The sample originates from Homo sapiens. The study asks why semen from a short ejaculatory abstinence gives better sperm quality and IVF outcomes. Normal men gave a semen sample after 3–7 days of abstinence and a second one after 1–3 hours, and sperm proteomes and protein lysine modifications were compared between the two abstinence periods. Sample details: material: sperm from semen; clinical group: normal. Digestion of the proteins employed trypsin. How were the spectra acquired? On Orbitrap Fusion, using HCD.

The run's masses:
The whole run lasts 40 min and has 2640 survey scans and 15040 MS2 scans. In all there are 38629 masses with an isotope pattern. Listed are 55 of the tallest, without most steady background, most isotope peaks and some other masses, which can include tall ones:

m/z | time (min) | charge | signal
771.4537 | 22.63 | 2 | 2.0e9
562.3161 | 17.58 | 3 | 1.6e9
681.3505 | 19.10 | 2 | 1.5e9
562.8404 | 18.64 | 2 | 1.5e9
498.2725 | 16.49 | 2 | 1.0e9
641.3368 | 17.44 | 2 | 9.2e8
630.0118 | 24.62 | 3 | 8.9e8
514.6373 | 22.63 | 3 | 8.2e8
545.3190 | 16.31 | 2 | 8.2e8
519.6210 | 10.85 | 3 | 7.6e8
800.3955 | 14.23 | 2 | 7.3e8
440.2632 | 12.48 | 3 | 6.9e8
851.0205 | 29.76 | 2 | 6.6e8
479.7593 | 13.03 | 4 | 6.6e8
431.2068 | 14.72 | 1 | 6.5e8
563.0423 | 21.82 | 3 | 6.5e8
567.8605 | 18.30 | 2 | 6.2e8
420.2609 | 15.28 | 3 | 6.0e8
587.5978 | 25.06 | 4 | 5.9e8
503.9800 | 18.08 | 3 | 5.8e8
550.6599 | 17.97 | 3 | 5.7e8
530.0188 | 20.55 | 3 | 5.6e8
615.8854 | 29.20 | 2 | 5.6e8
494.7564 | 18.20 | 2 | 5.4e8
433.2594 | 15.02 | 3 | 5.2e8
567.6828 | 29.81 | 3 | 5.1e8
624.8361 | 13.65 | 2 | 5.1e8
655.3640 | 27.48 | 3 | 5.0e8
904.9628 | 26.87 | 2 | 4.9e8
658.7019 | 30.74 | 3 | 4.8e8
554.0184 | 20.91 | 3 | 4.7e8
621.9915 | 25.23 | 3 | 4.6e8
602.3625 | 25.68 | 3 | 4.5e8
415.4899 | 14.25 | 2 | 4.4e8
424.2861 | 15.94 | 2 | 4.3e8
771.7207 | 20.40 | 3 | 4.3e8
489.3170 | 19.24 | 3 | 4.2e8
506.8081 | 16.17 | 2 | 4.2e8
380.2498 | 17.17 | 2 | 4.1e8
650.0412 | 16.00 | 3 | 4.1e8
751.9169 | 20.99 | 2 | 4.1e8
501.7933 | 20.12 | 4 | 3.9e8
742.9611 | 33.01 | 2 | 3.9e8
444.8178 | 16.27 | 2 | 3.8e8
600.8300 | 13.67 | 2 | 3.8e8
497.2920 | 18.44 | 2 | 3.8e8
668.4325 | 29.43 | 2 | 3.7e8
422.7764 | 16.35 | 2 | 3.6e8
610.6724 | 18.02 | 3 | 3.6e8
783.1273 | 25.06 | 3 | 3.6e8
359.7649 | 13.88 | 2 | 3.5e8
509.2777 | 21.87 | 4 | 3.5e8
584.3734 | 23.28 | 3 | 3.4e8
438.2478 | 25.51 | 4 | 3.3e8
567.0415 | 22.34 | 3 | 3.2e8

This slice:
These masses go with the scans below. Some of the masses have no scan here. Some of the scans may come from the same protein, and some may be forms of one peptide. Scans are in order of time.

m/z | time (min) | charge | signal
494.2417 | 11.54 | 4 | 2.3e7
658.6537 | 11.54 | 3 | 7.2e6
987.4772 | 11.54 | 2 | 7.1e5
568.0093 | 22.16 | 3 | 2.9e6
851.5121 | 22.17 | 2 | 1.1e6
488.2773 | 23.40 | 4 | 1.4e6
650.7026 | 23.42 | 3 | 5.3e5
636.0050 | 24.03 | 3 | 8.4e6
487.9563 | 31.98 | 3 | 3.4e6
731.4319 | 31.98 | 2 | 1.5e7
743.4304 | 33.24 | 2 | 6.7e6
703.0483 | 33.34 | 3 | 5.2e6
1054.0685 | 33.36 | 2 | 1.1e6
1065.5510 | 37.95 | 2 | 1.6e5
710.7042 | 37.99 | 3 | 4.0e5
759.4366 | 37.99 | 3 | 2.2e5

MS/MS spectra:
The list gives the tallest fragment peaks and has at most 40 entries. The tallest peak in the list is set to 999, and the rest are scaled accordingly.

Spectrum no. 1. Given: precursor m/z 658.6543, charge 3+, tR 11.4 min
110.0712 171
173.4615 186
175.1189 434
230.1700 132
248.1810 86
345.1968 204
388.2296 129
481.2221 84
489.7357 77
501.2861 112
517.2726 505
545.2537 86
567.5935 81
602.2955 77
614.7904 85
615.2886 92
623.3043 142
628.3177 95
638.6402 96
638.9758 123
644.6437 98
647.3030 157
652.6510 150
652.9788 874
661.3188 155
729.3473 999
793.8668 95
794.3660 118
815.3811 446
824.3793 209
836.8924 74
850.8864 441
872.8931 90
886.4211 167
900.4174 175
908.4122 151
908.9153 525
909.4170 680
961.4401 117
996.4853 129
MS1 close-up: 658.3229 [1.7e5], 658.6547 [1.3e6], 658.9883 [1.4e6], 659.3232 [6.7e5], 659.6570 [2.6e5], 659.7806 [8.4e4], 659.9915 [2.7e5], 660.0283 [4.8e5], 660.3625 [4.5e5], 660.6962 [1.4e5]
Fragment matches: imm H at 110.0712 | y1 at 175.1189 | tag ion at 230.1700 | b1 at 345.1968 | y3 at 388.2296 | b6++ at 481.2221 | b3 at 501.2861 | y4 at 517.2726 | b7++ at 545.2537 | b8-NH3++ at 614.7904 | b8-NH3++ isotope at 615.2886 | b8++ at 623.3043 | precursor-H2O+++ at 652.6510 | precursor-NH3+++ at 652.9788 | b4 at 661.3188 | y6 at 729.3473 | b11++ at 793.8668 | b11++ isotope at 794.3660 | y13++ at 815.3811 | b5 at 824.3793 | b12++ at 850.8864 | b13++ at 900.4174 | b6 at 961.4401 | y8-NH3 at 996.4853
Putative peptide: (tmt)-N(deam)GVC(cam)YHQRPDENVR
Posterior probability: 0.99

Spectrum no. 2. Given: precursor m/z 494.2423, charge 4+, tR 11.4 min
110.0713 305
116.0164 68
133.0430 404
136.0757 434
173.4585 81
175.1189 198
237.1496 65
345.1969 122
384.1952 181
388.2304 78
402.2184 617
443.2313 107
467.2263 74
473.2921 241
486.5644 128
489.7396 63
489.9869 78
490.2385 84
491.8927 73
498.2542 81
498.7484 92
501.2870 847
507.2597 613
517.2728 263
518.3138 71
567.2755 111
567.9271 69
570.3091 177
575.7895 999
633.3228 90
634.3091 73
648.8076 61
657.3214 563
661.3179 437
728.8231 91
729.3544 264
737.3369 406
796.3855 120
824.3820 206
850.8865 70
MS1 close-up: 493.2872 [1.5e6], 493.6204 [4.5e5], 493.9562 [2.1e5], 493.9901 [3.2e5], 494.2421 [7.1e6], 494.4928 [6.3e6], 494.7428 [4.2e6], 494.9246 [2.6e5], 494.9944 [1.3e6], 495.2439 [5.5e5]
Same neutral mass as scan 1, in a different charge state and at about the same time. Shared peaks include scan 1's b3, b4, b5, b12++, y1, y3, y4 and y6.
Fragment matches: imm H at 110.0713 | imm C(cam) at 133.0430 | imm Y at 136.0757 | y1 at 175.1189 | b1 at 345.1969 | y9+++ at 384.1952 | y3 at 388.2304 | b2 at 402.2184 | y7++ at 443.2313 | a3 at 473.2921 | b10+++ at 486.5644 | precursor-H2O++++ at 489.7396 | precursor-NH3++++ at 489.9869 | precursor-NH3++++ isotope at 490.2385 | y11+++ at 491.8927 | y8-H2O++ at 498.2542 | y8-NH3++ at 498.7484 | b3 at 501.2870 | y8++ at 507.2597 | y4 at 517.2728 | y9-NH3++ at 567.2755 | y9++ at 575.7895 | a4 at 633.3228 | y10-NH3++ at 648.8076 | y10++ at 657.3214 | b4 at 661.3179 | y11-NH3++ at 728.8231 | y6 at 729.3544 | y11++ at 737.3369 | a5 at 796.3855 | b5 at 824.3820 | b12++ at 850.8865
Putative peptide: (tmt)-N(deam)GVC(cam)YHQRPDENVR
Posterior probability: 0.99

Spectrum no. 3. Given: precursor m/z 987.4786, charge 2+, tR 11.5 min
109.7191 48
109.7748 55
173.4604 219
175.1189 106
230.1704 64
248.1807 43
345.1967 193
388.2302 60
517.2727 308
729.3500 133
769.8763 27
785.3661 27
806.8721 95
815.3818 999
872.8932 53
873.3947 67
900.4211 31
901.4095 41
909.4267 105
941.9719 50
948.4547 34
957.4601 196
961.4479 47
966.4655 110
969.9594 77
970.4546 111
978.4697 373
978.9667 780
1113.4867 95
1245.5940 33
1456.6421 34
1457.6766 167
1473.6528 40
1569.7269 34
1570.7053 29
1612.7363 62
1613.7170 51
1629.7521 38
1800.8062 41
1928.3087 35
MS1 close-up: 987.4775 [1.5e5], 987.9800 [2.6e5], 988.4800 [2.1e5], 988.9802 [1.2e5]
Same neutral mass as scan 1, at another charge and at about the same time. Recurring here: scan 1's b1, b6, b13++, y1, y3, y4, y6 and y13++.
Fragment matches: y1 at 175.1189 | tag ion at 230.1704 | b1 at 345.1967 | y3 at 388.2302 | y4 at 517.2727 | y6 at 729.3500 | y13-NH3++ at 806.8721 | y13++ at 815.3818 | b13++ at 900.4211 | b6 at 961.4479 | precursor-H2O++ at 978.4697 | precursor-NH3++ at 978.9667 | b8 at 1245.5940 | y11-NH3 at 1456.6421 | b10 at 1457.6766 | y11 at 1473.6528 | y13-NH3 at 1612.7363 | y13 at 1629.7521
Putative peptide: (tmt)-N(deam)GVC(cam)YHQRPDENVR
Posterior probability: 0.99

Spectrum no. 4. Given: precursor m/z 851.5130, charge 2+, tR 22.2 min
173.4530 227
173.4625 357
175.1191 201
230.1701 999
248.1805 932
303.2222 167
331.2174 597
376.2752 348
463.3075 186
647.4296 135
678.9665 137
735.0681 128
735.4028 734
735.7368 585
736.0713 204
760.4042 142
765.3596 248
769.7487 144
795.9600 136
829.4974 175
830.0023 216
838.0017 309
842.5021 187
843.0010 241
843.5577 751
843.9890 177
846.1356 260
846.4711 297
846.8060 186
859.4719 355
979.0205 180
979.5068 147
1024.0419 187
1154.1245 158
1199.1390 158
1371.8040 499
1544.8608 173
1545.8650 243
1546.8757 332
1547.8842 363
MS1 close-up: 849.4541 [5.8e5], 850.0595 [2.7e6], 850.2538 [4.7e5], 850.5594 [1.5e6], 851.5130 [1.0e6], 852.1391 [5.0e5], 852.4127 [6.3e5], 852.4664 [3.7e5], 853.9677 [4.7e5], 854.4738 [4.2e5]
Fragment matches: tag ion at 230.1701 | a1 at 303.2222 | b1 at 331.2174 | y1 at 376.2752 | y2 at 463.3075 | y4 at 647.4296 | b6 at 760.4042 | precursor-H2O++ at 842.5021 | precursor-NH3++ at 843.0010 | y6 at 843.5577 | b7 at 859.4719 | y12 at 1371.8040
Putative peptide: (tmt)-TPSTGSVPVALSK(tmt)
Posterior probability: 0.99

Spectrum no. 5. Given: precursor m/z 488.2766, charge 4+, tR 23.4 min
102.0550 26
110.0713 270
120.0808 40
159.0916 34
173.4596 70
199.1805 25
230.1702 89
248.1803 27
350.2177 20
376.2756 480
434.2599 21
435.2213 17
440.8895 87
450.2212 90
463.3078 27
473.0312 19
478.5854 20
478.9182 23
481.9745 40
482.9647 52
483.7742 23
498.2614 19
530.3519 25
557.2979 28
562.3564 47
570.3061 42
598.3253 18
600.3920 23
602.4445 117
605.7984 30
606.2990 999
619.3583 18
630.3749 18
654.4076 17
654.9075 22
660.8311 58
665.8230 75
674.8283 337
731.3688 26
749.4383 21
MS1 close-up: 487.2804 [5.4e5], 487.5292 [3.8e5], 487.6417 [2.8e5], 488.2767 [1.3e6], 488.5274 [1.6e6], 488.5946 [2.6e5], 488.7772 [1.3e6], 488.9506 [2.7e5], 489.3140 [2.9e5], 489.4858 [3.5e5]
Fragment matches: imm E at 102.0550 | imm H at 110.0713 | imm F at 120.0808 | tag ion at 230.1702 | y1 at 376.2756 | b2 at 434.2599 | b9+++ at 450.2212 | precursor-H2O++++ at 483.7742 | b6++ at 498.2614 | y8-H2O++ at 598.3253 | y3 at 602.4445 | b8++ at 606.2990 | b9-H2O++ at 665.8230 | b9++ at 674.8283 | b10++ at 731.3688
Putative peptide: (tmt)-GFFREETDHLIK(tmt)
Posterior probability: 0.99

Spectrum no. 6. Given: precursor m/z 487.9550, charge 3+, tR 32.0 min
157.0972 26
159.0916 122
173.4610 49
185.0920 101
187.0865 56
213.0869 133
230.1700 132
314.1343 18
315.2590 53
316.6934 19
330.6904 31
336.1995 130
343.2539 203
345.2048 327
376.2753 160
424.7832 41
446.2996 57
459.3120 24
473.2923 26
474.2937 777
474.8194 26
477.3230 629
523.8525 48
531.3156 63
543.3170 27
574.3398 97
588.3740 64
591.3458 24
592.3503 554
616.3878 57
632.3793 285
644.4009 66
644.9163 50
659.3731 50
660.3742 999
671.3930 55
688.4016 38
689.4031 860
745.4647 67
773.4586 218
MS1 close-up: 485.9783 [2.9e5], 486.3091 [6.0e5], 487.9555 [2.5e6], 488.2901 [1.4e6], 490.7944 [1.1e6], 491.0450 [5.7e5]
Fragment matches: imm W at 159.0916 | internal PD-CO at 185.0920 | internal PD at 213.0869 | tag ion at 230.1700 | internal PDT at 314.1343 | a1 at 315.2590 | y4-H2O++ at 336.1995 | b1 at 343.2539 | y4++ at 345.2048 | y1 at 376.2753 | a2 at 446.2996 | y2-H2O at 459.3120 | b2 at 474.2937 | y2 at 477.3230 | y3-H2O at 574.3398 | y3 at 592.3503 | a3 at 632.3793 | b3 at 660.3742 | y4-H2O at 671.3930 | y4 at 689.4031 | a4 at 745.4647 | b4 at 773.4586
Putative peptide: (tmt)-LMWIPDTK(tmt)
Posterior probability: 0.99

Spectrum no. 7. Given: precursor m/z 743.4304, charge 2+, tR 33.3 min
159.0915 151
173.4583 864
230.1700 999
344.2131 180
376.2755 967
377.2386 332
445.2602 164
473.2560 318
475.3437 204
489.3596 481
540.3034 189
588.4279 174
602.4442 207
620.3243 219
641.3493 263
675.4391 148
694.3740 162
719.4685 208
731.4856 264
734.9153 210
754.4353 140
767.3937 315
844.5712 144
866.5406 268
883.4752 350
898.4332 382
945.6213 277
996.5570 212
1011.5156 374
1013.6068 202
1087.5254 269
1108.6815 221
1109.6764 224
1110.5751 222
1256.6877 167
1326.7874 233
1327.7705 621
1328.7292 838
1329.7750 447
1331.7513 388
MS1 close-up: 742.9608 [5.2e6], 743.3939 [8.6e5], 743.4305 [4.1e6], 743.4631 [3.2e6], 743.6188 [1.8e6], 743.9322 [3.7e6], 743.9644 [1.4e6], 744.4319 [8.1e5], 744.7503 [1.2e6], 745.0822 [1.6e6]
Fragment matches: tag ion at 230.1700 | b1 at 344.2131 | y1 at 376.2755 | a2 at 445.2602 | b2 at 473.2560 | y2 at 475.3437 | y3 at 588.4279 | b3 at 620.3243 | y4 at 719.4685 | precursor-NH3++ at 734.9153 | b4 at 767.3937 | y5 at 866.5406 | b5 at 898.4332 | b6 at 1011.5156 | y6 at 1013.6068 | b7 at 1110.5751
Putative peptide: (tmt)-NEFFMLVK(tmt)
Posterior probability: 0.99
Probably co-isolated: (tmt)-FYTIEILK(tmt) (2+, m/z 742.96): y2 at 489.3596 | b2 at 540.3034 | y3 at 602.4442 | b3 at 641.3493 | y4 at 731.4856 | b4 at 754.4353 | y5 at 844.5712 | b5 at 883.4752 | y6 at 945.6213 | b6 at 996.5570 | y7 at 1108.6815

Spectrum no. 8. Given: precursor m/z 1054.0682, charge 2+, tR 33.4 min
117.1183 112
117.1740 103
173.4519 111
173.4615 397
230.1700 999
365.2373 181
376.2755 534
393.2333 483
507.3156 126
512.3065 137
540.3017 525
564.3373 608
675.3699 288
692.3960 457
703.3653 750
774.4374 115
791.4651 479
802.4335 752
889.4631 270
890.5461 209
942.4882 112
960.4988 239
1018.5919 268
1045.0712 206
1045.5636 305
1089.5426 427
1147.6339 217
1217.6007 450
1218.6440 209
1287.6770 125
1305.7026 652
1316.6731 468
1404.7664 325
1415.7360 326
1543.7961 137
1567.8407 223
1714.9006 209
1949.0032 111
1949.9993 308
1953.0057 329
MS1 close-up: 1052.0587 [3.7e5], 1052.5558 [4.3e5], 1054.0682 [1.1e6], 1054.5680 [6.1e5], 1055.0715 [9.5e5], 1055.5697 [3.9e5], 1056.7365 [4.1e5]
Fragment matches: tag ion at 230.1700 | a1 at 365.2373 | y1 at 376.2755 | b1 at 393.2333 | y2 at 507.3156 | a2 at 512.3065 | b2 at 540.3017 | y3 at 564.3373 | a3 at 675.3699 | y4 at 692.3960 | b3 at 703.3653 | y5-NH3 at 774.4374 | y5 at 791.4651 | b4 at 802.4335 | b5 at 889.4631 | b6-H2O at 942.4882 | b6 at 960.4988 | y7 at 1018.5919 | precursor-H2O++ at 1045.0712 | precursor-NH3++ at 1045.5636 | b7 at 1089.5426 | y8 at 1147.6339 | b8 at 1217.6007 | y10 at 1305.7026 | b9 at 1316.6731 | y11 at 1404.7664 | b10 at 1415.7360 | b11 at 1543.7961 | y12 at 1567.8407 | y13 at 1714.9006
Putative peptide: (tmt)-YFYVSAEQVVQGMK(tmt)
Posterior probability: 0.99

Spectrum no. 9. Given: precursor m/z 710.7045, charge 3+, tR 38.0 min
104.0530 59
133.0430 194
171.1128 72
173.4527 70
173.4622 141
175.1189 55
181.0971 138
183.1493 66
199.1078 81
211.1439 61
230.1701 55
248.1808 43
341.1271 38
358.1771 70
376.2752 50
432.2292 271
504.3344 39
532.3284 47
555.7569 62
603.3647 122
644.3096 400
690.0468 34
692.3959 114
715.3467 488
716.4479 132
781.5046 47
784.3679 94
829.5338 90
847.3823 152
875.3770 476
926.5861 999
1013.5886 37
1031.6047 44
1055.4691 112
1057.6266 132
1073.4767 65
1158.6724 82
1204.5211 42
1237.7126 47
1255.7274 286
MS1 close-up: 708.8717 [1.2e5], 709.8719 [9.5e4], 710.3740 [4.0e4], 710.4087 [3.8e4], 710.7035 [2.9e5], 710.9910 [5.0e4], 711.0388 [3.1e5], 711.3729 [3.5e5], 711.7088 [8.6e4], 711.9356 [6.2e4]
Fragment matches: imm M at 104.0530 | imm C(cam) at 133.0430 | internal PT-CO at 171.1128 | y1 at 175.1189 | internal PT-H2O at 181.0971 | internal PL-CO at 183.1493 | internal PT at 199.1078 | internal PL at 211.1439 | tag ion at 230.1701 | b2 at 432.2292 | y4 at 532.3284 | y5 at 603.3647 | b4 at 644.3096 | b5 at 715.3467 | y6 at 716.4479 | y7 at 829.5338 | a6 at 847.3823 | b6 at 875.3770 | y8 at 926.5861 | b8-H2O at 1055.4691 | y9 at 1057.6266 | b8 at 1073.4767 | y10 at 1158.6724 | b9 at 1204.5211 | y11-H2O at 1237.7126 | y11 at 1255.7274
Putative peptide: (tmt)-SDPDAC(cam)PTMPLLAMLLR
Posterior probability: 0.99

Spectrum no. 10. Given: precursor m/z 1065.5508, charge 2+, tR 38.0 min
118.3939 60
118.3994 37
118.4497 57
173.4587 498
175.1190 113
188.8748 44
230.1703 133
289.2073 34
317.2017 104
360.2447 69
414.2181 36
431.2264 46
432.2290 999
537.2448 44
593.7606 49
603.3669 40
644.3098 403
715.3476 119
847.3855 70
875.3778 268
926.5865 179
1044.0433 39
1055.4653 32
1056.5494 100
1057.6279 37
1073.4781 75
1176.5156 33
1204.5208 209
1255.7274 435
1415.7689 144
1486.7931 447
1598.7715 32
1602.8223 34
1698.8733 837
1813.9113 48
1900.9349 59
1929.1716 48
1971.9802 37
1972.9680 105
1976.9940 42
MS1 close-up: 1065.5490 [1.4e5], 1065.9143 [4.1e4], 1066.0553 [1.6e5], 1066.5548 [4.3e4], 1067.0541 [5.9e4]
The same neutral mass as scan 9, in a different charge state and at about the same time. Recurring here: scan 9's b6, b8, b9, y1, y5, y8, y9 and y11.
Fragment matches: y1 at 175.1190 | tag ion at 230.1703 | a1 at 289.2073 | b1 at 317.2017 | b2-H2O at 414.2181 | b2 at 432.2290 | y5 at 603.3669 | b4 at 644.3098 | b5 at 715.3476 | a6 at 847.3855 | b6 at 875.3778 | y8 at 926.5865 | b8-H2O at 1055.4653 | precursor-H2O++ at 1056.5494 | y9 at 1057.6279 | b8 at 1073.4781 | b9 at 1204.5208 | y11 at 1255.7274 | y12 at 1415.7689 | y13 at 1486.7931 | b13 at 1598.7715 | y15 at 1698.8733 | y16 at 1813.9113
Putative peptide: (tmt)-SDPDAC(cam)PTMPLLAMLLR
Posterior probability: 0.99

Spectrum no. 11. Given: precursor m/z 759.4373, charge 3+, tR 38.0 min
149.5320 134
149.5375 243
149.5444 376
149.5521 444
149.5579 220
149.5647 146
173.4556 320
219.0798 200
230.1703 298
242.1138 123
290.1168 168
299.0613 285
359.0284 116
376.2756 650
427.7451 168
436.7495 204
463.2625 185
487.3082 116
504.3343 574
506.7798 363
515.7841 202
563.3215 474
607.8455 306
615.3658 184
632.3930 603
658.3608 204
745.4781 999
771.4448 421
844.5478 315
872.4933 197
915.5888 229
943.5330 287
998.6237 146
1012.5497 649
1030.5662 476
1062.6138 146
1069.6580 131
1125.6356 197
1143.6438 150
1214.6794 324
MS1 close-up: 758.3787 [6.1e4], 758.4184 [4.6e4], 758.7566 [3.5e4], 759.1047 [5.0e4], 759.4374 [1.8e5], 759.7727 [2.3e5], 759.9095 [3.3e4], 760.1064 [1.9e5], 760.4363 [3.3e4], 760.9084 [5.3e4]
Fragment matches: internal AM(ox) at 219.0798 | tag ion at 230.1703 | internal AM(ox)A at 290.1168 | y1 at 376.2756 | y2-NH3 at 487.3082 | y2 at 504.3343 | y3-NH3 at 615.3658 | y3 at 632.3930 | b4 at 658.3608 | y4 at 745.4781 | b5 at 771.4448 | y5 at 844.5478 | b6 at 872.4933 | y6 at 915.5888 | b7 at 943.5330 | y7-CH4SO at 998.6237 | b8-H2O at 1012.5497 | b8 at 1030.5662 | y7 at 1062.6138 | y8-CH4SO at 1069.6580 | b9-H2O at 1125.6356 | b9 at 1143.6438 | b10 at 1214.6794
Putative peptide: (tmt)-ALEDITASIAM(ox)AVIQQK(tmt)
Posterior probability: 0.99

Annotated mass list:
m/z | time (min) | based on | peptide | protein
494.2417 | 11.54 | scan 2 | (tmt)-N(deam)GVC(cam)YHQRPDENVR | TMEM190
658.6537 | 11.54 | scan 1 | (tmt)-N(deam)GVC(cam)YHQRPDENVR | TMEM190
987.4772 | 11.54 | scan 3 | (tmt)-N(deam)GVC(cam)YHQRPDENVR | TMEM190
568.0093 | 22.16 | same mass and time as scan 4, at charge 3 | (tmt)-TPSTGSVPVALSK(tmt) | TMEM190
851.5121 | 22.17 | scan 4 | (tmt)-TPSTGSVPVALSK(tmt) | TMEM190
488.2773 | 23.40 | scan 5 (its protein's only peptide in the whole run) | (tmt)-GFFREETDHLIK(tmt) | MTMR12 (rests on one peptide)
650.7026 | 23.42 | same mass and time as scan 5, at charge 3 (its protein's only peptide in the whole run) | (tmt)-GFFREETDHLIK(tmt) | MTMR12 (rests on one peptide)
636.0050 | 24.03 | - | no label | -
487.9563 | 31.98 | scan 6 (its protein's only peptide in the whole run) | (tmt)-LMWIPDTK(tmt) | DCAF7 (rests on one peptide)
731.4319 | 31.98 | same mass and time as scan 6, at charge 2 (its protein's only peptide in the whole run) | (tmt)-LMWIPDTK(tmt) | DCAF7 (rests on one peptide)
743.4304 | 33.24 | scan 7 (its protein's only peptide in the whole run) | (tmt)-NEFFMLVK(tmt) | RHPN2 (or a close relative) (rests on one peptide)
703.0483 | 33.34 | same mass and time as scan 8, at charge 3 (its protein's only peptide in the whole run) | (tmt)-YFYVSAEQVVQGMK(tmt) | TXNDC12 (rests on one peptide)
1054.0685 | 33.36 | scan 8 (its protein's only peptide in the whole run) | (tmt)-YFYVSAEQVVQGMK(tmt) | TXNDC12 (rests on one peptide)
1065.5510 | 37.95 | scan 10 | (tmt)-SDPDAC(cam)PTMPLLAMLLR | GEMIN4
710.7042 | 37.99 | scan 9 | (tmt)-SDPDAC(cam)PTMPLLAMLLR | GEMIN4
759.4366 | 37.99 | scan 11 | (tmt)-ALEDITASIAM(ox)AVIQQK(tmt) | GEMIN4

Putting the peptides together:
- Scans 1, 2, 3 and 4: 2 peptides of Transmembrane protein 190 (TMEM190, Q8WZ59). These scans cover residues 64-77 and 138-150 of its 177 residues.
- Scans 9, 10 and 11: 2 peptides of Gem-associated protein 4 (GEMIN4, P57678). These scans cover residues 205-221 and 398-414 of its 1058 residues.